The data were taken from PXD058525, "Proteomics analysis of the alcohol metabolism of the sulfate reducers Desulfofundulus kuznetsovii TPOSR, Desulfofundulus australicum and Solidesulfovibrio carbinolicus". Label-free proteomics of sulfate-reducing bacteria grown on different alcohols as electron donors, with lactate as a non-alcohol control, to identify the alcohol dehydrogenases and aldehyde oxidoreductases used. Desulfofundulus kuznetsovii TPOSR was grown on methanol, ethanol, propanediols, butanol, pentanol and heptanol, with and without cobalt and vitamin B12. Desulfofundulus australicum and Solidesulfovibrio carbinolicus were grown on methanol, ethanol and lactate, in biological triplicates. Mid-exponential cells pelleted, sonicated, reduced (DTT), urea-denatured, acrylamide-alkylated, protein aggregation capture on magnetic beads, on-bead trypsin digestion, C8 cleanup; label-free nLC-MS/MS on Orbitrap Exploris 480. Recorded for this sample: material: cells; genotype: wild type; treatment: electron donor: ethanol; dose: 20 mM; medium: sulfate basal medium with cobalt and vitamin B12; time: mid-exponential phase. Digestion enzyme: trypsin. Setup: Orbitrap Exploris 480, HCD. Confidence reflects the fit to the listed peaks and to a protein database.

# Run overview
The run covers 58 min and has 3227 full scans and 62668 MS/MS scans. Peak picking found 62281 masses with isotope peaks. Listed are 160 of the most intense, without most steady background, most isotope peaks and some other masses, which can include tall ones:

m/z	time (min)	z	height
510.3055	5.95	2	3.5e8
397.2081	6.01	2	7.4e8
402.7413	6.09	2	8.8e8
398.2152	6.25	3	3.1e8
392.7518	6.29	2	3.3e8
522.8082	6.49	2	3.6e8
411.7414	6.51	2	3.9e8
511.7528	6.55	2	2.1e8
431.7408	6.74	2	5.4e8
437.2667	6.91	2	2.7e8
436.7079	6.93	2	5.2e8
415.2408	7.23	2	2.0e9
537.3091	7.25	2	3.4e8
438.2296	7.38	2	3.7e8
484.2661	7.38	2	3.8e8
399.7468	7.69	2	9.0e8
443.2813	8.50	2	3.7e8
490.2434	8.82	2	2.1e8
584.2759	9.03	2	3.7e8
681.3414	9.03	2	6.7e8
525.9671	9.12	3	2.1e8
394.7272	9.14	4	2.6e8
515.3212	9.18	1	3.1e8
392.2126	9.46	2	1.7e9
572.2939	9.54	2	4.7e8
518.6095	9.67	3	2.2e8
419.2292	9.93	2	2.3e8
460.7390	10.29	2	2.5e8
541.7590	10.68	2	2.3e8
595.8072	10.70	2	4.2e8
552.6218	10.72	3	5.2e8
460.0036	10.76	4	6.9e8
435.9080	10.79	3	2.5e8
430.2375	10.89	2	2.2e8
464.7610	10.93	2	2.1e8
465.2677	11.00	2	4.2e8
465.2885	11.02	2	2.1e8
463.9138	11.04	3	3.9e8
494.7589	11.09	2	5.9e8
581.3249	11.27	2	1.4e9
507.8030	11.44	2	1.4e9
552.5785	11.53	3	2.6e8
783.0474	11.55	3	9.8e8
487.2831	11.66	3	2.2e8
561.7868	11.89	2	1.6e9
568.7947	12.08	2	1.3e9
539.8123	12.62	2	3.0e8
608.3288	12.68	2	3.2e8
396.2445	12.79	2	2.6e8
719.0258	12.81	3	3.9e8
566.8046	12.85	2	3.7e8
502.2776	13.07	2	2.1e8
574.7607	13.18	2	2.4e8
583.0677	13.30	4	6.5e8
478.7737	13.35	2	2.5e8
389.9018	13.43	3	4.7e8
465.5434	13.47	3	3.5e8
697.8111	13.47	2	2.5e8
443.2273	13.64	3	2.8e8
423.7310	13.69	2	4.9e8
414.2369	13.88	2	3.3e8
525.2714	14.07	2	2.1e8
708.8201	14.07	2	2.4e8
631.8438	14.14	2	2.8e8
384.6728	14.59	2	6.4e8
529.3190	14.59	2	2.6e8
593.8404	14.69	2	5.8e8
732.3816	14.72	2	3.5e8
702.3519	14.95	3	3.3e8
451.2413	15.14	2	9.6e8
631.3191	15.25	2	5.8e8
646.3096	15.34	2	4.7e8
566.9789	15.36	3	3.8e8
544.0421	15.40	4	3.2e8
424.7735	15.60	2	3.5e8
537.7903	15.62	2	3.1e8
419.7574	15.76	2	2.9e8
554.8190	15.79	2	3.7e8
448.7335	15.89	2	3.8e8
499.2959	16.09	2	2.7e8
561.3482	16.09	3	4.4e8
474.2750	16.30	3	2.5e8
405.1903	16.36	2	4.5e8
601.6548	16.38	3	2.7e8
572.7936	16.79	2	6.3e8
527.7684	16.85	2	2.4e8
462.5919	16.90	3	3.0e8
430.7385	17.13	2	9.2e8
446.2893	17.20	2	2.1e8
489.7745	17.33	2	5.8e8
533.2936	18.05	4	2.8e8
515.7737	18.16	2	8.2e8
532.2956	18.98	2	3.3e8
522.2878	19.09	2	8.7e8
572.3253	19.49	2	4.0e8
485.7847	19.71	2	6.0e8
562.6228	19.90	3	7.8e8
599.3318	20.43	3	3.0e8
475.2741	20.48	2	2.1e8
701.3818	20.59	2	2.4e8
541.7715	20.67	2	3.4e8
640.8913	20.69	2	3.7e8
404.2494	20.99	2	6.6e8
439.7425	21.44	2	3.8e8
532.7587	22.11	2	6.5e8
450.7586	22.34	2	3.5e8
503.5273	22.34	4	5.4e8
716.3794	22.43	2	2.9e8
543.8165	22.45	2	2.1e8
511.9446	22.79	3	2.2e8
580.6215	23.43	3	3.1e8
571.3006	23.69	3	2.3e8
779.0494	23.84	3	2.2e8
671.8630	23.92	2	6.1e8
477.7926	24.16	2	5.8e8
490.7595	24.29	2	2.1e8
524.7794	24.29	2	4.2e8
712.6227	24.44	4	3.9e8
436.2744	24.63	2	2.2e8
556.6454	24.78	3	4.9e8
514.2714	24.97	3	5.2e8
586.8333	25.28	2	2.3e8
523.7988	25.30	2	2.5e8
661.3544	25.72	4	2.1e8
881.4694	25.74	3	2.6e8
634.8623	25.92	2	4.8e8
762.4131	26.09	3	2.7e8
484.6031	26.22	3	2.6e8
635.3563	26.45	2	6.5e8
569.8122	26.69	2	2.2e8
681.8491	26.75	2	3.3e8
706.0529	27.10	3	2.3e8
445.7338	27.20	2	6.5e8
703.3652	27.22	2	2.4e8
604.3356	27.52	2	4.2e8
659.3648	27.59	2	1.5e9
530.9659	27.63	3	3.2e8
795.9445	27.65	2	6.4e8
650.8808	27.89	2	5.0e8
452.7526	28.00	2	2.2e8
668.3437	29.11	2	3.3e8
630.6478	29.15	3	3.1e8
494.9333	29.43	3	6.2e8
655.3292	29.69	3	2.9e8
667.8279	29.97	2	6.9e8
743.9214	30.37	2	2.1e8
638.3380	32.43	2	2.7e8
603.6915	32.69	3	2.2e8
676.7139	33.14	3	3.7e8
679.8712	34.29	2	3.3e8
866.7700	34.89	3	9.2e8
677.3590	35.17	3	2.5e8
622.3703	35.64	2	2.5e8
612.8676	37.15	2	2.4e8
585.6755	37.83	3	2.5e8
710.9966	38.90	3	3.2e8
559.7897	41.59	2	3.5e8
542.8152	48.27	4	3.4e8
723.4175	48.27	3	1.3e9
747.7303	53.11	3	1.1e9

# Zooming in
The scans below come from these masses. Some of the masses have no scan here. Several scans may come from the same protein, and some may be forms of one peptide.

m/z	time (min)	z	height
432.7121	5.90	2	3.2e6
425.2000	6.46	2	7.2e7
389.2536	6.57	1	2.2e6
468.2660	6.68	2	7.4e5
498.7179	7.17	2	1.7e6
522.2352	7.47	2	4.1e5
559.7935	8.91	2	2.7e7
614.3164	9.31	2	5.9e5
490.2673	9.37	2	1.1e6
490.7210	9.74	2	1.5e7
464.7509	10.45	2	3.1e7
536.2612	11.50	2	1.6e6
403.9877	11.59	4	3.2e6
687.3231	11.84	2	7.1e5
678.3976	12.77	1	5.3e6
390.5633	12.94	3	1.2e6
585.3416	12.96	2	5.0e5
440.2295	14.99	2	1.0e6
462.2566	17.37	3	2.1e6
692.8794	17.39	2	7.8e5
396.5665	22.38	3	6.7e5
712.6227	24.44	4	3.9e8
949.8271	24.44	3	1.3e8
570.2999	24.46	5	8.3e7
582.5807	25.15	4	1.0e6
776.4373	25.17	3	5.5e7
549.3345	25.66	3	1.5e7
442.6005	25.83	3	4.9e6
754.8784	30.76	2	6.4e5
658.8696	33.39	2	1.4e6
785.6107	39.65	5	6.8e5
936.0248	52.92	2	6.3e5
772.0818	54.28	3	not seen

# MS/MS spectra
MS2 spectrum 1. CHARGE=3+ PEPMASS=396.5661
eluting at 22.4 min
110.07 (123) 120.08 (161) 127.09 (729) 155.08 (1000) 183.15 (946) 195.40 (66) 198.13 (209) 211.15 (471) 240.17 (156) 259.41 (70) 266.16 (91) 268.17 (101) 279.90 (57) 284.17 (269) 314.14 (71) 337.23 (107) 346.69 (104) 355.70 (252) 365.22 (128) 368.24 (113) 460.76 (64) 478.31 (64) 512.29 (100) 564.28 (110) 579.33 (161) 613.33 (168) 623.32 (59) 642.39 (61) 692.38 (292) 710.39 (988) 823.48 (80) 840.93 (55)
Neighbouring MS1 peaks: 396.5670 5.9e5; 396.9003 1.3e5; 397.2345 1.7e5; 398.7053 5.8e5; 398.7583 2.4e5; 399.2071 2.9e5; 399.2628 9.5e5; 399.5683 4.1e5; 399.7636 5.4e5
Annotated peaks: {"284.17": "y2", "512.29": "y4", "613.33": "y5", "710.39": "y6", "355.70": "y6++", "823.48": "y7", "460.76": "y8++", "155.08": "b2", "268.17": "b3", "365.22": "b4", "478.31": "b5", "266.16": "y2-H2O", "692.38": "y6-H2O", "346.69": "y6-H2O++", "127.09": "a2", "240.17": "a3", "337.23": "a4", "183.15": "int(PI-CO)", "211.15": "int(PI)", "314.14": "int(PTD)", "564.28": "int(PTDIH)", "110.07": "Imm-H"}
Putative peptide: GPIPLPTDIHK
Conf.: near certain
From: Small ribosomal subunit protein uS10 (rpsJ, A0A4P6HP34, Solidesulfovibrio carbinolicus)

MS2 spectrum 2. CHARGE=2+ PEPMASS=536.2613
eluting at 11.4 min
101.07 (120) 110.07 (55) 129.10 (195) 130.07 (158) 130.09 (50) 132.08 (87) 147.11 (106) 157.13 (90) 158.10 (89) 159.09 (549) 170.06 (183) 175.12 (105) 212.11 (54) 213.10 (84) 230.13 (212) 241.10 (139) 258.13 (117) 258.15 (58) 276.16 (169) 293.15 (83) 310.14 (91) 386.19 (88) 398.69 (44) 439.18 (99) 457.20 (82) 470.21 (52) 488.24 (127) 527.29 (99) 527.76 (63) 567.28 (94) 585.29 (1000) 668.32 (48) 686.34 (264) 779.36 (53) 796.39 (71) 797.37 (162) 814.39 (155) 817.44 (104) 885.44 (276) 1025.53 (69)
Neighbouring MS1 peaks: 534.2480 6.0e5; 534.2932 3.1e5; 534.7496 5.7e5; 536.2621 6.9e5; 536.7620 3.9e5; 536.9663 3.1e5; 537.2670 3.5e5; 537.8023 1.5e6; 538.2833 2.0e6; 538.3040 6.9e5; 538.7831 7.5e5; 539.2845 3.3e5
Annotated peaks: {"147.11": "y1", "276.16": "y2", "488.24": "y4", "585.29": "y5", "293.15": "y5++", "686.34": "y6", "814.39": "y7", "885.44": "y8", "258.13": "b2", "386.19": "b3", "129.10": "y1-H2O", "130.09": "y1-NH3", "258.15": "y2-H2O", "567.28": "y5-H2O", "668.32": "y6-H2O", "796.39": "y7-H2O", "797.37": "y7-NH3", "398.69": "y7-H2O++", "470.21": "b4-NH3", "230.13": "a2", "310.14": "int(PPD)", "439.18": "int(PPDE)", "101.07": "Imm-Q", "159.09": "Imm-W"}
Putative peptide: WAQTPPDEK
Conf.: near certain
From: Peptide deformylase (def, A0A4P6HFN4, Solidesulfovibrio carbinolicus)

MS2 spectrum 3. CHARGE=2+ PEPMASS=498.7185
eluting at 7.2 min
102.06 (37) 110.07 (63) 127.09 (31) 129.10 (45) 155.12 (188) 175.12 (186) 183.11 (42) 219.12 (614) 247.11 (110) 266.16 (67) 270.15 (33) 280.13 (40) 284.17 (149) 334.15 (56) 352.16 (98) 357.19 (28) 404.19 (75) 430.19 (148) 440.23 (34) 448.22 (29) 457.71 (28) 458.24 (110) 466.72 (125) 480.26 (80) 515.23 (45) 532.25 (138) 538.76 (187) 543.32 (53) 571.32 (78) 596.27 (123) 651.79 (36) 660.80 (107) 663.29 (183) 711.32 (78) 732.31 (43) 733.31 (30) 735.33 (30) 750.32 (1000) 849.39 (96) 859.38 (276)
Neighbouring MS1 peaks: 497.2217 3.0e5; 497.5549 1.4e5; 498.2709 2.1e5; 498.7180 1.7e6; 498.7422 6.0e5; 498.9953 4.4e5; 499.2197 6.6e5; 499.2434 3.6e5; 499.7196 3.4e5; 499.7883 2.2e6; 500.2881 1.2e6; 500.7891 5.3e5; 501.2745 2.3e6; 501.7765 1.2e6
Annotated peaks: {"175.12": "y1", "404.19": "y3", "532.25": "y4", "663.29": "y5", "750.32": "y6", "849.39": "y7", "247.11": "b2", "334.15": "b3", "515.23": "y4-NH3", "732.31": "y6-H2O", "733.31": "y6-NH3", "183.11": "b2-CH4SO", "270.15": "b3-CH4SO", "219.12": "a2", "466.72": "p-CH4SO++"}
Putative peptide: M[Oxidation]VSMQNDR
Conf.: near certain
From: Small ribosomal subunit protein uS10 (rpsJ, A0A4P6HP34, Solidesulfovibrio carbinolicus)
Probable co-eluting peptide: RAETLTEDGQRSEASGER (4+, m/z 498.74): b3 357.19, y4 448.22, b4 458.24, b5 571.32, y7 735.33

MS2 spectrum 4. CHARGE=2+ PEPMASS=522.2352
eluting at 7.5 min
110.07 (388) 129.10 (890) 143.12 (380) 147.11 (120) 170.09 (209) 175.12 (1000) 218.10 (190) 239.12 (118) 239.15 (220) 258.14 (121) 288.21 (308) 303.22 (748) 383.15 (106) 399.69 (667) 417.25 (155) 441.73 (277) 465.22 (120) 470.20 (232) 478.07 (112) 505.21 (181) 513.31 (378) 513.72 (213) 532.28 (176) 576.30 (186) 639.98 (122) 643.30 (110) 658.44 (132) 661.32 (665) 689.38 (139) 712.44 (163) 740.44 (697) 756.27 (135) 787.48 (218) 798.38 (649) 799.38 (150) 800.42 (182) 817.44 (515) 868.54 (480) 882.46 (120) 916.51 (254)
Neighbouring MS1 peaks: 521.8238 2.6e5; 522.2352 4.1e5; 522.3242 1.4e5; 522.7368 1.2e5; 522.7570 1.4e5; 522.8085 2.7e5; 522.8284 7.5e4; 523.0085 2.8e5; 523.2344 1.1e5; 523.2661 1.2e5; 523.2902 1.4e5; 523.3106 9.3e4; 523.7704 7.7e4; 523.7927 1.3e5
Annotated peaks: {"175.12": "y1", "288.21": "y2", "417.25": "y3", "532.28": "y4", "661.32": "y5", "798.38": "y6", "399.69": "y6++", "465.22": "y7++", "383.15": "b3", "756.27": "b6", "643.30": "y5-H2O", "218.10": "a2", "513.72": "p-NH3++", "110.07": "Imm-H"}
Putative peptide: NMHEDEIR
Conf.: near certain
From: Transcriptional regulator (C3Y92_19325, A0A4P6HPP5, Solidesulfovibrio carbinolicus)

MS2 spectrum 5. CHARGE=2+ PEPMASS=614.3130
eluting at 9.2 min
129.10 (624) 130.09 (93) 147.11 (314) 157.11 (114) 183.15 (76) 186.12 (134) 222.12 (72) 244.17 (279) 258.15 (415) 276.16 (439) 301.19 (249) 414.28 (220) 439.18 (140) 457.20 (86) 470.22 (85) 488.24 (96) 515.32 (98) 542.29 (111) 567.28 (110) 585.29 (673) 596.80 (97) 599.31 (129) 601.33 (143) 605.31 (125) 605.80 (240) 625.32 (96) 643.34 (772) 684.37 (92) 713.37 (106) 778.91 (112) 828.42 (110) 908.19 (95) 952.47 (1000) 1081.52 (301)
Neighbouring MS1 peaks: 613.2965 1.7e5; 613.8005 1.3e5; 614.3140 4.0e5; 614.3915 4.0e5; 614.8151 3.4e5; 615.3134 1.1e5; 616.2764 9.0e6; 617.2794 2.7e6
Relative to scan 2, this peptide measures about 156.10 Da heavier. Recurring here: that scan's y1, y2, y4 and y5. Shifted by that mass: scan 2's b3 to 542.29 (b4 here).
Annotated peaks: {"147.11": "y1", "276.16": "y2", "488.24": "y4", "585.29": "y5", "542.29": "b4", "643.34": "b5", "952.47": "b8", "1081.52": "b9", "129.10": "y1-H2O", "130.09": "y1-NH3", "258.15": "y2-H2O", "470.22": "y4-H2O", "567.28": "y5-H2O", "625.32": "b5-H2O", "605.31": "p-H2O++", "605.80": "p-NH3++", "439.18": "int(PPDE)"}
Putative peptide: RWAQTPPDEK
Conf.: near certain
From: Peptide deformylase (def, A0A4P6HFN4, Solidesulfovibrio carbinolicus)

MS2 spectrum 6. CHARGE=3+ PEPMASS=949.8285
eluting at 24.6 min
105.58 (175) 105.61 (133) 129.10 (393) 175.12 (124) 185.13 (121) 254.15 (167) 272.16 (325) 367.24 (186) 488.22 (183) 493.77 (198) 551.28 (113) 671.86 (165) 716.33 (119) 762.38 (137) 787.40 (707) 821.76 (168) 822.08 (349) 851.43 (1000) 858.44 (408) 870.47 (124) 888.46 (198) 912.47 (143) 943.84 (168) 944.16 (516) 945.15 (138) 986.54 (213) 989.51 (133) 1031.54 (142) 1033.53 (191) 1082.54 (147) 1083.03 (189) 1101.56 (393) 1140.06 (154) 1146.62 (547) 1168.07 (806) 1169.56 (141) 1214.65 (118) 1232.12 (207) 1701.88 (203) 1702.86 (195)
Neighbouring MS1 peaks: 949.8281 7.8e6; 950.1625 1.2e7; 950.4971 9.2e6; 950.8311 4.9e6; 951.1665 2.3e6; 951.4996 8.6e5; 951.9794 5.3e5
Annotated peaks: {"272.16": "y5++", "858.44": "y8", "671.86": "y14++", "129.10": "y1-H2O", "943.84": "p-H2O+++", "944.16": "p-NH3+++"}
Putative peptide: AMVSRLSATIRGM[Oxidation]DLAAATGPAM[Oxidation]PLDAK
Conf.: long shot
Could also be: AM[Oxidation]VSRLSATIRGMDLAAATGPAM[Oxidation]PLDAK, long shot
These differ only in where the modification sits.
From: Transcriptional regulator (C3Y92_19325, A0A4P6HPP5, Solidesulfovibrio carbinolicus), if the peptide is right

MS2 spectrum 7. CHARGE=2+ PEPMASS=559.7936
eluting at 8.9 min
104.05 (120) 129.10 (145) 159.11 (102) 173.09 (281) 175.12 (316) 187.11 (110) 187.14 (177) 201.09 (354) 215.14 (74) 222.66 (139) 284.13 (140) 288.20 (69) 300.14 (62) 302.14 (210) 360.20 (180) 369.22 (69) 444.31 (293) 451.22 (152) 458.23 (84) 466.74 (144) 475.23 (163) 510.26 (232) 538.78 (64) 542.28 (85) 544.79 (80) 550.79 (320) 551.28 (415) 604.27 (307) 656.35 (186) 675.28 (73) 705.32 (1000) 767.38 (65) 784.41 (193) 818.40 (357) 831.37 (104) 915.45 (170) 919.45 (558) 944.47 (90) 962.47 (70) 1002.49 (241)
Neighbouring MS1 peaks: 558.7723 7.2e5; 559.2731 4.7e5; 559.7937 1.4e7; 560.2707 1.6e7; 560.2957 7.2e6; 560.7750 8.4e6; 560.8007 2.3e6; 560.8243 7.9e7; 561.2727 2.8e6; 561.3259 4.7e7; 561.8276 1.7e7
Annotated peaks: {"175.12": "y1", "288.20": "y2", "444.31": "y3", "466.74": "y7++", "510.26": "y8++", "187.11": "b2", "675.28": "b6", "944.47": "b8", "656.35": "y5-NH3", "784.41": "y6-NH3", "915.45": "y7-NH3", "458.23": "y7-NH3++", "1002.49": "y8-NH3", "300.14": "b3-H2O", "159.11": "a2", "550.79": "p-H2O++", "551.28": "p-NH3++", "104.05": "Imm-M"}
Putative peptide: VSMQNDRIR
Conf.: near certain
From: Small ribosomal subunit protein uS10 (rpsJ, A0A4P6HP34, Solidesulfovibrio carbinolicus)
Probable co-eluting peptide: AETLTEDGQR (2+, m/z 560.27): b2 201.09, b3 302.14, y3 360.20, y4 475.23, y5 604.27, y6 705.32, y7 818.40, y8 919.45

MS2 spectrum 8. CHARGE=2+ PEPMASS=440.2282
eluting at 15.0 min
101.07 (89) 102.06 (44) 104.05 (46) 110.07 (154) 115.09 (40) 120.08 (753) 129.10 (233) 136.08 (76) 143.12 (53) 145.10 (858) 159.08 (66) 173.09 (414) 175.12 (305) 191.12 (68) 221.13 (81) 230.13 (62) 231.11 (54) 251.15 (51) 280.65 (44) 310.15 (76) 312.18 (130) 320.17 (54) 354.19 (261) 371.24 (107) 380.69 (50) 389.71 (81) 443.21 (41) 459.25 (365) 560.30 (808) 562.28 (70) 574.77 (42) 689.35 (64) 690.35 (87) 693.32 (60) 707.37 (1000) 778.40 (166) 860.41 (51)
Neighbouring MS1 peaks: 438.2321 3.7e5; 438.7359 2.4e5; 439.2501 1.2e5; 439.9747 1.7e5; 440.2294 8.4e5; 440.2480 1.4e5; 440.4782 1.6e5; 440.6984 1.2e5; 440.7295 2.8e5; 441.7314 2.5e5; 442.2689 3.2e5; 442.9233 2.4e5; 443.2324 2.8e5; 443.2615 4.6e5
Annotated peaks: {"175.12": "y1", "312.18": "y2", "459.25": "y3", "560.30": "y4", "280.65": "y4++", "707.37": "y5", "354.19": "y5++", "778.40": "y6", "389.71": "y6++", "173.09": "b2", "320.17": "b3", "689.35": "y5-H2O", "690.35": "y5-NH3", "380.69": "y6-H2O++", "145.10": "a2", "110.07": "Imm-H", "120.08": "Imm-F"}
Putative peptide: TAFTFHR
Conf.: near certain
From: Formylmethanofuran dehydrogenase (C3Y92_10300, A0A4P6HLW4, Solidesulfovibrio carbinolicus)

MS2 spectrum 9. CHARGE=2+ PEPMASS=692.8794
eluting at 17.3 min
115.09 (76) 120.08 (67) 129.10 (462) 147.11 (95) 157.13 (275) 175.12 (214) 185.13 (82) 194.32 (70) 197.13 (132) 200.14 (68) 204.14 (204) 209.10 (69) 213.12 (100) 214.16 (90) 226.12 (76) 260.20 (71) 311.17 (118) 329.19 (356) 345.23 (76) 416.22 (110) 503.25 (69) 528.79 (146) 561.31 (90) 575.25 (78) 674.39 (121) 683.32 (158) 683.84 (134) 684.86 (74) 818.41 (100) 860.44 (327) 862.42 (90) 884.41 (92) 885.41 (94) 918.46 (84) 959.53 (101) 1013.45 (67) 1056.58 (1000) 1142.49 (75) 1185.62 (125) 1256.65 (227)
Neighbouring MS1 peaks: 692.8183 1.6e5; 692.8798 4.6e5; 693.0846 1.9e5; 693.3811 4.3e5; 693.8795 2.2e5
Annotated peaks: {"175.12": "y1", "345.23": "y3", "561.31": "y5", "674.39": "y6", "959.53": "y9", "1056.58": "y10", "528.79": "y10++", "1185.62": "y11", "1256.65": "y12", "200.14": "b2", "329.19": "b3", "311.17": "b3-H2O", "197.13": "int(PV)"}
Putative peptide: KAEPVGEITDAVR
Conf.: near certain
From: Peptide deformylase (def, A0A4P6HFN4, Solidesulfovibrio carbinolicus)

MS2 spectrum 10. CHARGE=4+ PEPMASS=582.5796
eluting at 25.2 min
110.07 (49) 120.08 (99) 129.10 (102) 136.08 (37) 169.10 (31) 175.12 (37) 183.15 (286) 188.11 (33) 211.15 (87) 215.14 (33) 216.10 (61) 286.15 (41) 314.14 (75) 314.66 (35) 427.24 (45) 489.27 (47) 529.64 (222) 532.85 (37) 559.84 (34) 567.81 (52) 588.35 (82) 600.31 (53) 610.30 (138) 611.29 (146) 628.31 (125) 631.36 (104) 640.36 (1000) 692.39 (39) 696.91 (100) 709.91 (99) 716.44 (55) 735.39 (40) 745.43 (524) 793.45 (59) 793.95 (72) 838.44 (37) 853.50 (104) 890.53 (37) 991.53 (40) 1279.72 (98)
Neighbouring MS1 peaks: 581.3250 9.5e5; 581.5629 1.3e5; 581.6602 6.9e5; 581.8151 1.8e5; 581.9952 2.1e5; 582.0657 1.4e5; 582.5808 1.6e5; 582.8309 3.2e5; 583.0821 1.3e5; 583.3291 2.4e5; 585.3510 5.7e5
Annotated peaks: {"175.12": "y1", "489.27": "y4", "588.35": "y5", "716.44": "y6", "853.50": "y7", "1279.72": "y11", "640.36": "y11++", "427.24": "y11+++", "696.91": "y12++", "745.43": "y13++", "216.10": "b2", "628.31": "b8", "838.44": "b10", "631.36": "y11-H2O++", "793.45": "y14-NH3++", "610.30": "b8-H2O", "611.29": "b8-NH3", "188.11": "a2", "600.31": "a8", "183.15": "int(PI-CO)", "211.15": "int(PI)", "314.14": "int(PTD)", "110.07": "Imm-H", "793.95": "y14-NH3++ isotope"}
Putative peptide: NTGAGVAGPIPLPTDIHKVTVNR
Conf.: very likely
From: Small ribosomal subunit protein uS10 (rpsJ, A0A4P6HP34, Solidesulfovibrio carbinolicus)

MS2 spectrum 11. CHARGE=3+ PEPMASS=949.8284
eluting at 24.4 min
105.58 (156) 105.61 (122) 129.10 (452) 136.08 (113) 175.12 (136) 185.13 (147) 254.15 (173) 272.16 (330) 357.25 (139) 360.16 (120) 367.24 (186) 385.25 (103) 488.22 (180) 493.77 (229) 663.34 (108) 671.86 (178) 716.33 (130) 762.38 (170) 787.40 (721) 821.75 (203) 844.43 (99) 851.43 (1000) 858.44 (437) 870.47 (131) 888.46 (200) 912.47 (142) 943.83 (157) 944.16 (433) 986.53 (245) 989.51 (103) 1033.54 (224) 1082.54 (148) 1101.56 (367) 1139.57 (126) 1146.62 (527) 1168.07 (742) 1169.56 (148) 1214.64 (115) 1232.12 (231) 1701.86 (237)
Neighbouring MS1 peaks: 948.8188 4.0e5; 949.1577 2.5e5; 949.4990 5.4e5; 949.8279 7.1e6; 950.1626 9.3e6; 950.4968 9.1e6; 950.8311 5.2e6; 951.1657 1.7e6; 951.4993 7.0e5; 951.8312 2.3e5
Annotated peaks: {"272.16": "y5++", "858.44": "y8", "671.86": "y14++", "129.10": "y1-H2O", "663.34": "y14-NH3++", "943.83": "p-H2O+++", "944.16": "p-NH3+++"}
Putative peptide: AMVSRLSATIRGM[Oxidation]DLAAATGPAM[Oxidation]PLDAK
Conf.: long shot
Could also be: GFDGRGNFTLGIREHSIFPEINVDR with an M+1 precursor, long shot; AM[Oxidation]VSRLSATIRGMDLAAATGPAM[Oxidation]PLDAK, long shot
From: Transcriptional regulator (C3Y92_19325, A0A4P6HPP5, Solidesulfovibrio carbinolicus), if the peptide is right

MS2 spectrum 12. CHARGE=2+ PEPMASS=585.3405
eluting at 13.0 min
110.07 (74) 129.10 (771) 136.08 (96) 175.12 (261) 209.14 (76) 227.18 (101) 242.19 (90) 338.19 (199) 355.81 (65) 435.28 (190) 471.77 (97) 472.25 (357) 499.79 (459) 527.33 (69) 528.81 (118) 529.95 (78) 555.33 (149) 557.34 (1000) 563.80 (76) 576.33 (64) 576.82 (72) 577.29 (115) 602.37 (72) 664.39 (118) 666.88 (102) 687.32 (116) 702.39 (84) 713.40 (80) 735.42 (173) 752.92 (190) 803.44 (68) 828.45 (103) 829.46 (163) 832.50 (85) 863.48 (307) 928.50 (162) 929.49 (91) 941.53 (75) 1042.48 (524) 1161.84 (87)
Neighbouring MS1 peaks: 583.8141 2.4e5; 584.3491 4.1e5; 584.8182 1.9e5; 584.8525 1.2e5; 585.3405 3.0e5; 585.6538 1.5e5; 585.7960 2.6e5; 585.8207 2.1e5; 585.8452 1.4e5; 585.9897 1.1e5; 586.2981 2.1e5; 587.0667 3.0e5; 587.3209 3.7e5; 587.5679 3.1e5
Annotated peaks: {"175.12": "y1", "338.19": "y2", "687.32": "y5", "928.50": "y7", "528.81": "y8++", "242.19": "b2", "832.50": "b7", "136.08": "Imm-Y"}
Putative peptide: IKLKAYDYR
Conf.: near certain
From: Small ribosomal subunit protein uS10 (rpsJ, A0A4P6HP34, Solidesulfovibrio carbinolicus)

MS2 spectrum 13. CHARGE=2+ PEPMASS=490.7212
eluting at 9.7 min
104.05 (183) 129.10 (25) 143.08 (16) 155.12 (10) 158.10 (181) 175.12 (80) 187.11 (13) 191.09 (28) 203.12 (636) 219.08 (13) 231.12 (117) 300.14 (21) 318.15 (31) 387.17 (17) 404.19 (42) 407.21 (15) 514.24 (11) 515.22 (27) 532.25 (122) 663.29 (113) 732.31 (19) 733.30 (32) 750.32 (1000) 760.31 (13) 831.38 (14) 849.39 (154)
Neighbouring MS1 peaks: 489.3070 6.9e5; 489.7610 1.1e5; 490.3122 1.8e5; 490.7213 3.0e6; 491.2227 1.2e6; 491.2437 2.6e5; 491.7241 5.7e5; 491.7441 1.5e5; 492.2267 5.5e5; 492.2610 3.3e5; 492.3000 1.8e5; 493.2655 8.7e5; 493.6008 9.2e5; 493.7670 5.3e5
Relative to scan 3, this peptide measures about 15.99 Da lighter. Recurring here: scan 3's y1, y3, y4, y5, y6 and y7. Shifted by that mass: that scan's b2 to 231.12, b3 to 318.15.
Annotated peaks: {"175.12": "y1", "404.19": "y3", "532.25": "y4", "663.29": "y5", "750.32": "y6", "849.39": "y7", "231.12": "b2", "318.15": "b3", "387.17": "y3-NH3", "514.24": "y4-H2O", "515.22": "y4-NH3", "732.31": "y6-H2O", "733.30": "y6-NH3", "831.38": "y7-H2O", "300.14": "b3-H2O", "203.12": "a2", "187.11": "int(VS)", "191.09": "int(SM-CO)", "219.08": "int(SM)", "104.05": "Imm-M"}
Putative peptide: MVSMQNDR
Conf.: near certain
From: Small ribosomal subunit protein uS10 (rpsJ, A0A4P6HP34, Solidesulfovibrio carbinolicus)

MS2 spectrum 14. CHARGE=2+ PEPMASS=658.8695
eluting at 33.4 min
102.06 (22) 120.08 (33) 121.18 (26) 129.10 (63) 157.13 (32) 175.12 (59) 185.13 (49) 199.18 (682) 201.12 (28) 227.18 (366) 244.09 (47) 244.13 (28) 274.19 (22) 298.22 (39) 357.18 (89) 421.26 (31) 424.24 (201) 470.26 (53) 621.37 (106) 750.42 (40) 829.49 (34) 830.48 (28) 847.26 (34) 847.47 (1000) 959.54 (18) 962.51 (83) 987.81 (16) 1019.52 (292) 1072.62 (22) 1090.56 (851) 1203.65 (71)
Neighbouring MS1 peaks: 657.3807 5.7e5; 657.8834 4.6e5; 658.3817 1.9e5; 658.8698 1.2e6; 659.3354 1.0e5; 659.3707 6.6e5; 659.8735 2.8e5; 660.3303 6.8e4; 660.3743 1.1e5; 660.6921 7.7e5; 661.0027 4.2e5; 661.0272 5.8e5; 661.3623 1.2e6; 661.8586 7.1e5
Annotated peaks: {"175.12": "y1", "274.19": "y2", "421.26": "y3", "621.37": "y5", "750.42": "y6", "847.47": "y7", "424.24": "y7++", "1019.52": "y9", "1090.56": "y10", "1203.65": "y11", "227.18": "b2", "298.22": "b3", "470.26": "b5", "199.18": "a2", "157.13": "int(LA-CO)", "185.13": "int(LA)", "201.12": "int(SL)", "244.09": "int(AGD)", "357.18": "int(LAGD)", "102.06": "Imm-E", "120.08": "Imm-F"}
Putative peptide: ILAGDPESLFVR
Conf.: near certain
From: Formylmethanofuran dehydrogenase (C3Y92_10300, A0A4P6HLW4, Solidesulfovibrio carbinolicus)

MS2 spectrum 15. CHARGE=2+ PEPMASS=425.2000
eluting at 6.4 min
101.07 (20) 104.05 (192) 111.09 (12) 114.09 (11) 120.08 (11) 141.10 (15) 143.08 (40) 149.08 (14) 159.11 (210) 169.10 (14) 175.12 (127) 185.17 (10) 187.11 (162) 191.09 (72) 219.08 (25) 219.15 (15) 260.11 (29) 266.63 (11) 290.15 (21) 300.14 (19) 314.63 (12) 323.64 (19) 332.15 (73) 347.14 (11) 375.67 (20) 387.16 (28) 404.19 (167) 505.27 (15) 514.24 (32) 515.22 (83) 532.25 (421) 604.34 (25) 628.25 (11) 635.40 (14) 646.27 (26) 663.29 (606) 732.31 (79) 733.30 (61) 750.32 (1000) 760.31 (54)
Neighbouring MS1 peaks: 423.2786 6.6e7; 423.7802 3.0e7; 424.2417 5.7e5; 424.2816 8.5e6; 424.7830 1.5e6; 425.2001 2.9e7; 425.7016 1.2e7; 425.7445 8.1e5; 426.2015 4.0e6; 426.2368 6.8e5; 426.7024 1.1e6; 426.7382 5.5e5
Against scan 13, the neutral mass is about 131.04 Da lighter. The peaks in common include that scan's y1, y3, y4, y5 and y6. Shifted by that mass: scan 13's b3 to 187.11 (b2 here).
Annotated peaks: {"175.12": "y1", "290.15": "y2", "404.19": "y3", "532.25": "y4", "266.63": "y4++", "663.29": "y5", "332.15": "y5++", "750.32": "y6", "375.67": "y6++", "187.11": "b2", "387.16": "y3-NH3", "514.24": "y4-H2O", "515.22": "y4-NH3", "646.27": "y5-NH3", "323.64": "y5-NH3++", "732.31": "y6-H2O", "733.30": "y6-NH3", "169.10": "b2-H2O", "300.14": "b3-H2O", "159.11": "a2", "191.09": "int(SM-CO)", "219.08": "int(SM)", "260.11": "int(MQ)", "347.14": "int(SMQ)", "101.07": "Imm-Q", "104.05": "Imm-M"}
Putative peptide: VSMQNDR
Conf.: near certain
From: Small ribosomal subunit protein uS10 (rpsJ, A0A4P6HP34, Solidesulfovibrio carbinolicus)

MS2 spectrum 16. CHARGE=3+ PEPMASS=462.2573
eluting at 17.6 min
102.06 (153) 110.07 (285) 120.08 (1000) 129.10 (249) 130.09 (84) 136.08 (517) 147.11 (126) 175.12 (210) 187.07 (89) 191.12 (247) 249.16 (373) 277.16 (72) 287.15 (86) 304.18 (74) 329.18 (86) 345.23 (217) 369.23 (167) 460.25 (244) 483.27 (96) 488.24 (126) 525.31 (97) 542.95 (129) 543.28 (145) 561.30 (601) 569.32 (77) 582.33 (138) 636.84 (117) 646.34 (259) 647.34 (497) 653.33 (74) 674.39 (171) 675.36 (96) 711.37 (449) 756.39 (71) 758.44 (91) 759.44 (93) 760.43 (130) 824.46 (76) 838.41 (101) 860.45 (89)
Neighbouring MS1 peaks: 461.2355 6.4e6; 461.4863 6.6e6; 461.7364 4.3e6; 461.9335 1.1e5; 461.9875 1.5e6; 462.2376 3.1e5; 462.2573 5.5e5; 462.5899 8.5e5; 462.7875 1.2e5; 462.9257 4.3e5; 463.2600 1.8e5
Same neutral mass as scan 9, in a different charge state and at about the same time. The peaks in common include scan 9's b3, y1, y3, y5 and y6.
Annotated peaks: {"175.12": "y1", "345.23": "y3", "460.25": "y4", "561.30": "y5", "674.39": "y6", "860.45": "y8", "329.18": "b3", "525.31": "b5", "582.33": "b6", "711.37": "b7", "824.46": "b8", "102.06": "Imm-E"}
Putative peptide: KAEPVGEITDAVR
Conf.: near certain
From: Peptide deformylase (def, A0A4P6HFN4, Solidesulfovibrio carbinolicus)

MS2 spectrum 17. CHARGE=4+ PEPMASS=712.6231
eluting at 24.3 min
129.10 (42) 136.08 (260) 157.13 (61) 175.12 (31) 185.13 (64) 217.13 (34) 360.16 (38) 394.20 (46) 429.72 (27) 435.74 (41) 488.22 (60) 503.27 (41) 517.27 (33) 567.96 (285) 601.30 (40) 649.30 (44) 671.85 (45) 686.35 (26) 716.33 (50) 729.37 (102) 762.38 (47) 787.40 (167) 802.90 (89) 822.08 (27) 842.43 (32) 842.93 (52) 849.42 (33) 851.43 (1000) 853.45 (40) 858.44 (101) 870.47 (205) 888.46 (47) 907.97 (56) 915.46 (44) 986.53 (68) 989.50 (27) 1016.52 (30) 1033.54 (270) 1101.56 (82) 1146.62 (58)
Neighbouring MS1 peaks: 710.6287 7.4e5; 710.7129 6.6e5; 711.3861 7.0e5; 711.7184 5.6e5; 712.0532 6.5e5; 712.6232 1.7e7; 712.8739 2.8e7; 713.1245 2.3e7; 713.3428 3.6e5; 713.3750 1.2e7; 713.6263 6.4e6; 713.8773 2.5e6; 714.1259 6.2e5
Annotated peaks: {"858.44": "y8", "429.72": "y8++", "915.46": "y9", "671.85": "y14++", "729.37": "y15++", "601.30": "y18+++", "129.10": "y1-H2O", "907.97": "b18-NH3++"}
Putative peptide: AM[Oxidation]VSRLSATIRGMDLAAATGPAM[Oxidation]PLDAK
Conf.: long shot
Could also be: AMVSRLSATIRGM[Oxidation]DLAAATGPAM[Oxidation]PLDAK, long shot
These differ only in where the modification sits.
From: Transcriptional regulator (C3Y92_19325, A0A4P6HPP5, Solidesulfovibrio carbinolicus), if the peptide is right

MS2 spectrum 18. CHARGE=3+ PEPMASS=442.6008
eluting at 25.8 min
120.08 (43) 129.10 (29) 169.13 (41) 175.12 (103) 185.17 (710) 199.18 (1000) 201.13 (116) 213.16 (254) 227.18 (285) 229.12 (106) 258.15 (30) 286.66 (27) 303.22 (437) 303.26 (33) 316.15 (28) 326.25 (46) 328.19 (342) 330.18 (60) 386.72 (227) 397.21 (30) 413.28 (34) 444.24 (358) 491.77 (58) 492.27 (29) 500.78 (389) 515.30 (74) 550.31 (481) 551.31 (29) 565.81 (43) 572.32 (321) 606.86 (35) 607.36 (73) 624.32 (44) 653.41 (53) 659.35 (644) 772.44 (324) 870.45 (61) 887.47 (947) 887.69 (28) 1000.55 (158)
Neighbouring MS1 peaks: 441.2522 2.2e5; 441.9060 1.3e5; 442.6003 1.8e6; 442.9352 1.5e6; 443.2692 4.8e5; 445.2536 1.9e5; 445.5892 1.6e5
Annotated peaks: {"175.12": "y1", "303.22": "y2", "515.30": "y4", "258.15": "y4++", "572.32": "y5", "286.66": "y5++", "659.35": "y6", "330.18": "y6++", "772.44": "y7", "386.72": "y7++", "887.47": "y8", "444.24": "y8++", "1000.55": "y9", "500.78": "y9++", "550.31": "y10++", "606.86": "y11++", "227.18": "b2", "326.25": "b3", "491.77": "y9-H2O++", "492.27": "y9-NH3++", "199.18": "a2", "185.17": "int(IV-CO)", "201.13": "int(LS)", "213.16": "int(IV)", "229.12": "int(ID)", "316.15": "int(DLS)", "328.19": "int(VID)"}
Putative peptide: LIVIDLSGPDKR
Conf.: near certain
From: Peptide deformylase (def, A0A4P6HFN4, Solidesulfovibrio carbinolicus)

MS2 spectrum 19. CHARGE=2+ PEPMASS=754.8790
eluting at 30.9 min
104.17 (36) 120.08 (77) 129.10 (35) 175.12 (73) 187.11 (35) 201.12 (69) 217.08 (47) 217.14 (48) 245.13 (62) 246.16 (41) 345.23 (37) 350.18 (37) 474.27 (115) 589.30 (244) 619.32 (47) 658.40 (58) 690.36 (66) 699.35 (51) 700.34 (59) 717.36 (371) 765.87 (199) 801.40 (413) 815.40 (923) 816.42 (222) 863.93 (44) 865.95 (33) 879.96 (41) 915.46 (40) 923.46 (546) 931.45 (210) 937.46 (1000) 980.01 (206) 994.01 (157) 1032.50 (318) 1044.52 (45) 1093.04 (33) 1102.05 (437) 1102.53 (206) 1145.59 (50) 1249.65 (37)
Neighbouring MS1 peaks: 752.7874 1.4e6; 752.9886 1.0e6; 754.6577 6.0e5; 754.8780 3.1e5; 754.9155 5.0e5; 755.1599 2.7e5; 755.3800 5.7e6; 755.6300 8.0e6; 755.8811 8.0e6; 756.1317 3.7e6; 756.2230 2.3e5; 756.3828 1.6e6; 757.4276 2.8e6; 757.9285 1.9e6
Annotated peaks: {"175.12": "y1", "246.16": "y2", "658.40": "y6", "1249.65": "y11", "120.08": "Imm-F"}
Putative peptide: MQDFTDIPTLTAR
Conf.: very likely
From: Formylmethanofuran dehydrogenase (C3Y92_10300, A0A4P6HLW4, Solidesulfovibrio carbinolicus)
Probable co-eluting peptide: DIASANRETERETGVPFITDVQDEVAR (4+, m/z 755.38): y3 345.23, y5 589.30, y6 717.36, y7 816.42, y9 1032.50, y10 1145.59

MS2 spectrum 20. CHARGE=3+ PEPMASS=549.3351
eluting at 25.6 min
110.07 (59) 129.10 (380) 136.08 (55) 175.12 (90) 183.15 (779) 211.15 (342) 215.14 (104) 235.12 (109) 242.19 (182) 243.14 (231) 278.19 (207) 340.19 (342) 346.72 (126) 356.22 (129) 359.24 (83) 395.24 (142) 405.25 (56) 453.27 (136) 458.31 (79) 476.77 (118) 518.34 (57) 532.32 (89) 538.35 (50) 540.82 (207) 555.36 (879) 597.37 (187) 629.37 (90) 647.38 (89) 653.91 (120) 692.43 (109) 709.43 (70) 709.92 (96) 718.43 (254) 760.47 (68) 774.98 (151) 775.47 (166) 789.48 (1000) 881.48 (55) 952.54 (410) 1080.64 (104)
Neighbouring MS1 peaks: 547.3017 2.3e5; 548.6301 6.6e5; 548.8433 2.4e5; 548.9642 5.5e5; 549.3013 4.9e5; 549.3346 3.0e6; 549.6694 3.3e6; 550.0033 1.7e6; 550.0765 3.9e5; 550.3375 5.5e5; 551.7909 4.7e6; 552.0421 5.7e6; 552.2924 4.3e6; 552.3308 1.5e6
Annotated peaks: {"175.12": "y1", "359.24": "y3", "458.31": "y4", "555.36": "y5", "278.19": "y5++", "692.43": "y6", "346.72": "y6++", "789.48": "y7", "395.24": "y7++", "952.54": "y8", "476.77": "y8++", "1080.64": "y9", "540.82": "y9++", "597.37": "y10++", "653.91": "y11++", "718.43": "y12++", "774.98": "y13++", "211.15": "b2", "340.19": "b3", "453.27": "b4", "709.43": "y12-H2O++", "183.15": "a2", "215.14": "int(LE-CO)", "235.12": "int(PH)", "242.19": "int(LK)", "243.14": "int(LE)", "356.22": "int(LEI)", "405.25": "int(LKY)", "518.34": "int(ILKY)", "110.07": "Imm-H", "136.08": "Imm-Y", "709.92": "y12-H2O++ isotope", "775.47": "y13++ isotope"}
Putative peptide: PLEILKYPHPVLAR
Conf.: near certain
From: Peptide deformylase (def, A0A4P6HFN4, Solidesulfovibrio carbinolicus)

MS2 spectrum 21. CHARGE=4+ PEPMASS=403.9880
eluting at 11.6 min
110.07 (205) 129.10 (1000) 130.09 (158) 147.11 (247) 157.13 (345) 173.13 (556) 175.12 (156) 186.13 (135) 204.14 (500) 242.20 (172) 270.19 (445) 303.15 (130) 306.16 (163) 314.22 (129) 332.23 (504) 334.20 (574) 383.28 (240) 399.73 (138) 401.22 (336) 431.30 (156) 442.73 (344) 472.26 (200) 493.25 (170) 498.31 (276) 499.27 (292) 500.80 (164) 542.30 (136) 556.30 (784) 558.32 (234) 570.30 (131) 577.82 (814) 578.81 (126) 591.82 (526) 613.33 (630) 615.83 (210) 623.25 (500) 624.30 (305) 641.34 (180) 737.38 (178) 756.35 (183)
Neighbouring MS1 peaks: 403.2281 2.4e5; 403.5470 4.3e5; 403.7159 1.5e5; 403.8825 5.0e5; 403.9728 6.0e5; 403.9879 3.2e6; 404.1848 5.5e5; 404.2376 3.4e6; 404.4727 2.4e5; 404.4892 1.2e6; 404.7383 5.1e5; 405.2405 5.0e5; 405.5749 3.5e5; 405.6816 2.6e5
Annotated peaks: -
Putative peptide: no confident match

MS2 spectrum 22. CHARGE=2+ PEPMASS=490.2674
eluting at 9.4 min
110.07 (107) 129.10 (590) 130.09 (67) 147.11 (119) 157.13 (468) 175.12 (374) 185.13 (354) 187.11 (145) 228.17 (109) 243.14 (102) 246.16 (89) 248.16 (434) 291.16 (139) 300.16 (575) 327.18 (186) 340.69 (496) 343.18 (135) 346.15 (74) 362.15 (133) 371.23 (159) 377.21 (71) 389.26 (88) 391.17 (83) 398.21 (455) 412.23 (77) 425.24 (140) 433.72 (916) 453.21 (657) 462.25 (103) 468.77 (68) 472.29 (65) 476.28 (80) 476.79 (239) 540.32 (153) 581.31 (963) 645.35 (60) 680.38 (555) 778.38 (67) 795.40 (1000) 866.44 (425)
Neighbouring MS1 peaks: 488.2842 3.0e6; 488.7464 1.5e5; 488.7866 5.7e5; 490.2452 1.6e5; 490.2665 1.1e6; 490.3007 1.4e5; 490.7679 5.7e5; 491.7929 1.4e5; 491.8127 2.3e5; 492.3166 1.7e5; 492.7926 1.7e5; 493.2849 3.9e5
Annotated peaks: {"175.12": "y1", "453.21": "y3", "581.31": "y4", "291.16": "y4++", "680.38": "y5", "340.69": "y5++", "795.40": "y6", "398.21": "y6++", "866.44": "y7", "433.72": "y7++", "185.13": "b2", "300.16": "b3", "778.38": "y6-NH3", "157.13": "a2", "228.17": "int(VK)"}
Putative peptide: LADVKYDR
Conf.: near certain
From: 4-hydroxybenzoate polyprenyltransferase (C3Y92_17945, A0A4P6HP22, Solidesulfovibrio carbinolicus)

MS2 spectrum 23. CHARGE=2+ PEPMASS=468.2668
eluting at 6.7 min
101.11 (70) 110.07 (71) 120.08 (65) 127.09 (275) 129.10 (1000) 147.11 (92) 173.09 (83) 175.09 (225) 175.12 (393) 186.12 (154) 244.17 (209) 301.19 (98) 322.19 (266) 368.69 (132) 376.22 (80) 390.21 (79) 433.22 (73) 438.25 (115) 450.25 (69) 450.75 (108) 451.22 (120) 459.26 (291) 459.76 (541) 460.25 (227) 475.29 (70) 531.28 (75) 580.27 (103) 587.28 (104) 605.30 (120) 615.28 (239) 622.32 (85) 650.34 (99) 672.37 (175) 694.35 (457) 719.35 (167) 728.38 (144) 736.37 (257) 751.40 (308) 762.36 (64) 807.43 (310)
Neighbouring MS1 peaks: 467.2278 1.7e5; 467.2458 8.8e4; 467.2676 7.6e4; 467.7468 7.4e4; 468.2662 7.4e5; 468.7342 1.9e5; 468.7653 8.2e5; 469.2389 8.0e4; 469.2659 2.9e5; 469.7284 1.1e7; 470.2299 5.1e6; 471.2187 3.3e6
Annotated peaks: -
Putative peptide: no confident match

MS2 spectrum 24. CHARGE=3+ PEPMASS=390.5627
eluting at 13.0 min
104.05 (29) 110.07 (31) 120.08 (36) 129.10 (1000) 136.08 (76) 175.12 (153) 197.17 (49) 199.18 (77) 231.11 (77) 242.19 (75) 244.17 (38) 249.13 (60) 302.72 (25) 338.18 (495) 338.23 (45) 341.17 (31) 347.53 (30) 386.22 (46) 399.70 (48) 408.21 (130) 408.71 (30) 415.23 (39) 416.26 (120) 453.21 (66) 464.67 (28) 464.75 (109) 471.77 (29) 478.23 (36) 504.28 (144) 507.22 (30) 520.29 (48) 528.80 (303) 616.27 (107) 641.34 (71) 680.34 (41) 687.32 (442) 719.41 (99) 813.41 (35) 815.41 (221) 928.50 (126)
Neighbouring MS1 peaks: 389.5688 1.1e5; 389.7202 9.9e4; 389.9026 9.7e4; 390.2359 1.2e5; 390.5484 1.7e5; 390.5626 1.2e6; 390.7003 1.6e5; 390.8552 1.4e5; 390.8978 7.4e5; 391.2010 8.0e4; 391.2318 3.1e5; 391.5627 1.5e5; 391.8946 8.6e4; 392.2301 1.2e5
Same neutral mass as scan 12, in a different charge state and at about the same time. The peaks in common include that scan's b2, y1, y2, y5, y7 and y8++.
Annotated peaks: {"175.12": "y1", "338.18": "y2", "453.21": "y3", "616.27": "y4", "687.32": "y5", "815.41": "y6", "408.21": "y6++", "928.50": "y7", "464.75": "y7++", "528.80": "y8++", "242.19": "b2", "399.70": "y6-NH3++", "478.23": "int(KAYD)", "136.08": "Imm-Y"}
Putative peptide: IKLKAYDYR
Conf.: near certain
From: Small ribosomal subunit protein uS10 (rpsJ, A0A4P6HP34, Solidesulfovibrio carbinolicus)

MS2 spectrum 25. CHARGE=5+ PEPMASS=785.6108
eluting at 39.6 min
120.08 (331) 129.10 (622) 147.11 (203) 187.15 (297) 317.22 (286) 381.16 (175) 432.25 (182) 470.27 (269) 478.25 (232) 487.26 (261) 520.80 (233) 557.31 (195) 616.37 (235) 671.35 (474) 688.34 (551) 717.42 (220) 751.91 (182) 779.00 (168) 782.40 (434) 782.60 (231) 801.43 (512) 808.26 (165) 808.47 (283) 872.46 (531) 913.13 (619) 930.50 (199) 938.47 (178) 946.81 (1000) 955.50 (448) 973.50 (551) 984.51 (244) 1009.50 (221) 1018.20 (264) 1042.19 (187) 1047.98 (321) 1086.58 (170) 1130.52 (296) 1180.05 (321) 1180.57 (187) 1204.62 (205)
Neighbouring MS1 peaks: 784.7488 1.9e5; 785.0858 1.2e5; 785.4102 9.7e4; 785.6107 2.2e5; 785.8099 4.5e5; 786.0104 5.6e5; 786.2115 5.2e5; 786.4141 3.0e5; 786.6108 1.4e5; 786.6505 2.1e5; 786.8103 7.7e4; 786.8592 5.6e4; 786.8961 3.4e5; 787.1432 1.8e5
Annotated peaks: -
Putative peptide: not identified

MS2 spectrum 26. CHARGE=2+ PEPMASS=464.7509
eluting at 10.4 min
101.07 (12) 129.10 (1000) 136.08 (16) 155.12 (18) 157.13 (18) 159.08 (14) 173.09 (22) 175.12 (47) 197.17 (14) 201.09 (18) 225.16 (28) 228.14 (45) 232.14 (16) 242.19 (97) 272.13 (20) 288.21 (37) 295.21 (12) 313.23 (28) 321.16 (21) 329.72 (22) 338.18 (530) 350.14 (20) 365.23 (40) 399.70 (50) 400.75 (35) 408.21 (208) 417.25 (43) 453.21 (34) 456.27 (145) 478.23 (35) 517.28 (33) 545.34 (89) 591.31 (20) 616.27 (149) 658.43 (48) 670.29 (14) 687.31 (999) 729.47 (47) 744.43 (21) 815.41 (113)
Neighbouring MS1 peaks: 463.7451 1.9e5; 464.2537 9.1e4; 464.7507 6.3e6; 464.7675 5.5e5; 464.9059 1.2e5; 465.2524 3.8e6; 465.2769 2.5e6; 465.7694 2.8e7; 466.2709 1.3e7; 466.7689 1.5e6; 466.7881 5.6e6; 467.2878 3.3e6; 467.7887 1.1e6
Compared with scan 24, this peptide measures about 241.18 Da lighter. Recurring here: scan 24's b2, y1, y2, y3, y4, y5, y6 and y6++.
Annotated peaks: {"175.12": "y1", "338.18": "y2", "453.21": "y3", "616.27": "y4", "687.31": "y5", "815.41": "y6", "408.21": "y6++", "242.19": "b2", "313.23": "b3", "591.31": "b5", "321.16": "y2-NH3", "670.29": "y5-NH3", "399.70": "y6-NH3++", "225.16": "b2-NH3", "295.21": "b3-H2O", "350.14": "int(AYD)", "478.23": "int(KAYD)", "136.08": "Imm-Y"}
Putative peptide: LKAYDYR
Conf.: near certain
From: Small ribosomal subunit protein uS10 (rpsJ, A0A4P6HP34, Solidesulfovibrio carbinolicus)

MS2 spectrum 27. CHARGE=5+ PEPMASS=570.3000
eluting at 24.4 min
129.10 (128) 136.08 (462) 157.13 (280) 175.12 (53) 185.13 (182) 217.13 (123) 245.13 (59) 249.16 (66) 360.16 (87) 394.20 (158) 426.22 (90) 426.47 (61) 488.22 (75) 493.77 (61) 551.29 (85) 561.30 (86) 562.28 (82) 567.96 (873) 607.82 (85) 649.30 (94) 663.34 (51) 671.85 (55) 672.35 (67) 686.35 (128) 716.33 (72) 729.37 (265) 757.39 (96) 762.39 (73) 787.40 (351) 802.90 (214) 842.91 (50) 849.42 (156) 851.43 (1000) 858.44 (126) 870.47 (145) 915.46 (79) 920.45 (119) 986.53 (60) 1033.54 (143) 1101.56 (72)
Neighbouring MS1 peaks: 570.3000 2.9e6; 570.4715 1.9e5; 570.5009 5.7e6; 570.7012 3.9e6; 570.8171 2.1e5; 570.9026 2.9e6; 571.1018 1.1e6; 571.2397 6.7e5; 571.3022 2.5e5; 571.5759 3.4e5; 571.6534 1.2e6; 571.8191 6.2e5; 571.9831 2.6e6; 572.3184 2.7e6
Annotated peaks: {"858.44": "y8", "915.46": "y9", "671.85": "y14++", "729.37": "y15++", "129.10": "y1-H2O", "663.34": "y14-NH3++", "986.53": "b20-H2O++", "672.35": "y14++ isotope"}
Putative peptide: AMVSRLSATIRGM[Oxidation]DLAAATGPAM[Oxidation]PLDAK
Conf.: long shot
Could also be: AM[Oxidation]VSRLSATIRGMDLAAATGPAM[Oxidation]PLDAK, long shot
These differ only in where the modification sits.
From: Transcriptional regulator (C3Y92_19325, A0A4P6HPP5, Solidesulfovibrio carbinolicus), if the peptide is right

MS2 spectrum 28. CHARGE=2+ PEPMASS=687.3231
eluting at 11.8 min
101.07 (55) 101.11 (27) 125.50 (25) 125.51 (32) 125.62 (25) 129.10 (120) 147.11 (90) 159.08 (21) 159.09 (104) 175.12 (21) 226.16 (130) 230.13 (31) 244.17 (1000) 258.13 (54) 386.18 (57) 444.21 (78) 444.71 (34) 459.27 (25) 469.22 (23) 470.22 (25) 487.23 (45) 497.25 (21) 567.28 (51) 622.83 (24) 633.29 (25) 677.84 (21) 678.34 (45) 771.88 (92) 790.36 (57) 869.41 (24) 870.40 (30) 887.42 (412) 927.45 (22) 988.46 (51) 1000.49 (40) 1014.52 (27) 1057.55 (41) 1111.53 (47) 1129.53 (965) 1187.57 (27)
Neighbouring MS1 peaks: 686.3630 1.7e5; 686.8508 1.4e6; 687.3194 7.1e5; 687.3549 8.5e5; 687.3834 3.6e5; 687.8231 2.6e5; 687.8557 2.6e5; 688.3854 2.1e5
Compared with scan 2, the neutral mass is about 302.12 Da heavier. The peaks in common include that scan's b2 and b3. Shifted by that mass, divided by the ion's charge: that scan's y4 to 790.36 (y7 here), y5 to 887.42 (y8 here), y5++ to 444.21 (y8++ here), y6 to 988.46 (y9 here), y8 to 1187.57 (y11 here).
Annotated peaks: {"790.36": "y7", "887.42": "y8", "444.21": "y8++", "988.46": "y9", "1187.57": "y11", "258.13": "b2", "386.18": "b3", "487.23": "b4", "869.41": "y8-H2O", "870.40": "y8-NH3", "469.22": "b4-H2O", "230.13": "a2", "567.28": "int(PPDEK)", "101.07": "Imm-Q", "101.11": "Imm-K", "159.09": "Imm-W"}
Putative peptide: WAQTPPDEKTNS
Conf.: very likely
From: Peptide deformylase (def, A0A4P6HFN4, Solidesulfovibrio carbinolicus)

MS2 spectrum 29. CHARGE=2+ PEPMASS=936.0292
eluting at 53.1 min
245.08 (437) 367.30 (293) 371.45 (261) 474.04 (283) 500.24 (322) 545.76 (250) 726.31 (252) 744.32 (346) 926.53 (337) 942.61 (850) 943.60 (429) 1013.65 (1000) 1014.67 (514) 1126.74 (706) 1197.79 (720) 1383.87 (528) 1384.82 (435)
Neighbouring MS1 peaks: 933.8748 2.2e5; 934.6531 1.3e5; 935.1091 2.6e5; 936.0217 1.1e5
Annotated peaks: -
Putative peptide: no peptide assigned

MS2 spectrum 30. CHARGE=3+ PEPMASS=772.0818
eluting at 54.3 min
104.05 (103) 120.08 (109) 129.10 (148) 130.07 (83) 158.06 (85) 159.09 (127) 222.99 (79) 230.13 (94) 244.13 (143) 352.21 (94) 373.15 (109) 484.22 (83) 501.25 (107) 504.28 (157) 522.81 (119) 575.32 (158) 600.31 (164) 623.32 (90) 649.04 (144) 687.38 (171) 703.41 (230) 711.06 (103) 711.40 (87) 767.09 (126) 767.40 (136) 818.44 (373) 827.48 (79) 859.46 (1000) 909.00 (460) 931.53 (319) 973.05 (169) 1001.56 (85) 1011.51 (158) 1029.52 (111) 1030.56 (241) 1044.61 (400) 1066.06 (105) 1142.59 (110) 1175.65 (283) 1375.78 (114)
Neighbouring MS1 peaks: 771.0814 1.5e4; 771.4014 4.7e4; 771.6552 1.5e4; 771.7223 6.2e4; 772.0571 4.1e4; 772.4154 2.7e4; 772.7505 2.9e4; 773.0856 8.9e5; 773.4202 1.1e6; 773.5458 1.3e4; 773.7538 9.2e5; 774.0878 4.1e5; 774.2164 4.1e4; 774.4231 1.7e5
Annotated peaks: -
Putative peptide: not identified

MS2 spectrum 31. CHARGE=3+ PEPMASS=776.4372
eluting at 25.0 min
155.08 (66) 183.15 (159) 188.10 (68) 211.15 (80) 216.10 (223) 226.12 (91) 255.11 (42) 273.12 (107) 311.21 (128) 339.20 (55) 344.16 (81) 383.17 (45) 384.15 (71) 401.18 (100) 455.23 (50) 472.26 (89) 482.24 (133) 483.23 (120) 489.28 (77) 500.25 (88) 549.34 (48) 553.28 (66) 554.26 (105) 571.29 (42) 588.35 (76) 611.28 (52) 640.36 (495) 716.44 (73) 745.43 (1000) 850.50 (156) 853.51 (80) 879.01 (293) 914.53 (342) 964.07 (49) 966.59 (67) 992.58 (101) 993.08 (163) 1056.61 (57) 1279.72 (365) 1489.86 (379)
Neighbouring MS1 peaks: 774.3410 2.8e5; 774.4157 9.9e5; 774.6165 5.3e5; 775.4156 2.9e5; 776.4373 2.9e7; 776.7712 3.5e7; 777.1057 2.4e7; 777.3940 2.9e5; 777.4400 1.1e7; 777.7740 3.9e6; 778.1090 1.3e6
Same neutral mass as scan 10, at another charge and at about the same time. The peaks in common include that scan's b2, y4, y5, y6, y7, y11, y11++ and y13++.
Annotated peaks: {"489.28": "y4", "588.35": "y5", "716.44": "y6", "853.51": "y7", "966.59": "y8", "1279.72": "y11", "640.36": "y11++", "1489.86": "y13", "745.43": "y13++", "850.50": "y15++", "879.01": "y16++", "914.53": "y17++", "964.07": "y18++", "992.58": "y19++", "1056.61": "y21++", "216.10": "b2", "273.12": "b3", "344.16": "b4", "401.18": "b5", "500.25": "b6", "571.29": "b7", "472.26": "y4-NH3", "255.11": "b3-H2O", "383.17": "b5-H2O", "384.15": "b5-NH3", "482.24": "b6-H2O", "483.23": "b6-NH3", "553.28": "b7-H2O", "554.26": "b7-NH3", "611.28": "b8-NH3", "188.10": "a2", "155.08": "int(GP)", "183.15": "int(PI-CO)", "211.15": "int(PI)", "226.12": "int(AGP)", "339.20": "int(AGPI)", "993.08": "y19++ isotope"}
Putative peptide: NTGAGVAGPIPLPTDIHKVTVNR
Conf.: near certain
From: Small ribosomal subunit protein uS10 (rpsJ, A0A4P6HP34, Solidesulfovibrio carbinolicus)

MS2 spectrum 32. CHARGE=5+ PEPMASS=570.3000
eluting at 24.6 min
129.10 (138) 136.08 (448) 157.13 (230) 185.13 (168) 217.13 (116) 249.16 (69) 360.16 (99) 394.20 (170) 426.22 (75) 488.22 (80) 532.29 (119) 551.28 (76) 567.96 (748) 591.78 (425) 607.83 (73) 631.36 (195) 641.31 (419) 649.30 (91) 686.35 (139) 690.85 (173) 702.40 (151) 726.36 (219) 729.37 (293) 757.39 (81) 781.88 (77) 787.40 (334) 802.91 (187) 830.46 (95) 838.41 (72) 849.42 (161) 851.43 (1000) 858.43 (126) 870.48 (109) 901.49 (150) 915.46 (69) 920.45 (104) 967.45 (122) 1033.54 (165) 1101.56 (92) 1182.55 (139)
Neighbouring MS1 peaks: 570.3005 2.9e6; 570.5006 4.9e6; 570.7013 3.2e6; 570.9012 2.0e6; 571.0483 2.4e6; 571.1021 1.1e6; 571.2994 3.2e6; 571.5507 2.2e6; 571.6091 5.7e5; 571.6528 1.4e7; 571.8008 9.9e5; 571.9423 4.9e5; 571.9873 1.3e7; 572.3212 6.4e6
Annotated peaks: {"858.43": "y8", "915.46": "y9", "729.37": "y15++", "129.10": "y1-H2O"}
Putative peptide: AMVSRLSATIRGM[Oxidation]DLAAATGPAM[Oxidation]PLDAK
Conf.: long shot
Could also be: AM[Oxidation]VSRLSATIRGMDLAAATGPAM[Oxidation]PLDAK, long shot
These differ only in where the modification sits.
From: Transcriptional regulator (C3Y92_19325, A0A4P6HPP5, Solidesulfovibrio carbinolicus), if the peptide is right
Probable co-eluting peptide: FRDLVAQAVVSQEDYEQKR (4+, m/z 571.05): b4 532.29, b6 702.40, b7 830.46, y6 838.41, b8 901.49, y7 967.45

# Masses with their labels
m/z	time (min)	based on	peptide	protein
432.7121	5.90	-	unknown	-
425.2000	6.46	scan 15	VSMQNDR	rpsJ
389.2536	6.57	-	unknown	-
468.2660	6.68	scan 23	unknown	-
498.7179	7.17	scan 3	M[Oxidation]VSMQNDR	rpsJ
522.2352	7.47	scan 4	NMHEDEIR	Transcriptional regulator (A0A4P6HPP5)
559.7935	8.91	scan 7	VSMQNDRIR	rpsJ
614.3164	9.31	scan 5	RWAQTPPDEK	def
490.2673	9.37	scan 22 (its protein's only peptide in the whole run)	LADVKYDR	4-hydroxybenzoate polyprenyltransferase (A0A4P6HP22) (rests on one peptide)
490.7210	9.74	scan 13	MVSMQNDR	rpsJ
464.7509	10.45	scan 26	LKAYDYR	rpsJ
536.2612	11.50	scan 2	WAQTPPDEK	def
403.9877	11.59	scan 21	unknown	-
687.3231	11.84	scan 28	WAQTPPDEKTNS	def
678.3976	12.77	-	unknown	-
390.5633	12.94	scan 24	IKLKAYDYR	rpsJ
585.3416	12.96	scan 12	IKLKAYDYR	rpsJ
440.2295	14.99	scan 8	TAFTFHR	Formylmethanofuran dehydrogenase (A0A4P6HLW4)
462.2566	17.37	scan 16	KAEPVGEITDAVR	def
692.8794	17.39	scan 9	KAEPVGEITDAVR	def
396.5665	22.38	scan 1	GPIPLPTDIHK	rpsJ
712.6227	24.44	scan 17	AM[Oxidation]VSRLSATIRGMDLAAATGPAM[Oxidation]PLDAK (only a guess)	Transcriptional regulator (A0A4P6HPP5), if the peptide is right
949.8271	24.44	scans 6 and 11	AMVSRLSATIRGM[Oxidation]DLAAATGPAM[Oxidation]PLDAK (only a guess)	Transcriptional regulator (A0A4P6HPP5), if the peptide is right
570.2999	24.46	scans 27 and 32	AMVSRLSATIRGM[Oxidation]DLAAATGPAM[Oxidation]PLDAK (only a guess)	Transcriptional regulator (A0A4P6HPP5), if the peptide is right
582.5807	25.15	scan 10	NTGAGVAGPIPLPTDIHKVTVNR	rpsJ
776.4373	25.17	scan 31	NTGAGVAGPIPLPTDIHKVTVNR	rpsJ
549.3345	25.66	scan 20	PLEILKYPHPVLAR	def
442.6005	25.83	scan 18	LIVIDLSGPDKR	def
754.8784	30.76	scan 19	MQDFTDIPTLTAR	Formylmethanofuran dehydrogenase (A0A4P6HLW4)
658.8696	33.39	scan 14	ILAGDPESLFVR	Formylmethanofuran dehydrogenase (A0A4P6HLW4)
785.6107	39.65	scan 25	unknown	-
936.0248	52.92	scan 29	unknown	-
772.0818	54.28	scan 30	unknown	-

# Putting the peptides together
- Scans 1, 3, 7, 10, 12, 13, 15, 24, 26 and 31: 7 peptides of Small ribosomal subunit protein uS10 (rpsJ, A0A4P6HP34, Solidesulfovibrio carbinolicus). These scans cover residues 1-19 and 34-56 of its 105 residues.
- Scans 2, 5, 9, 16, 18, 20 and 28: 6 peptides of Peptide deformylase (def, A0A4P6HFN4, Solidesulfovibrio carbinolicus). These scans cover residues 2-28, 57-68 and 162-174 of its 174 residues.
- Scans 8, 14 and 19: 3 peptides of Formylmethanofuran dehydrogenase (C3Y92_10300, A0A4P6HLW4, Solidesulfovibrio carbinolicus). These scans cover residues 1-13, 82-88 and 140-151 of its 202 residues.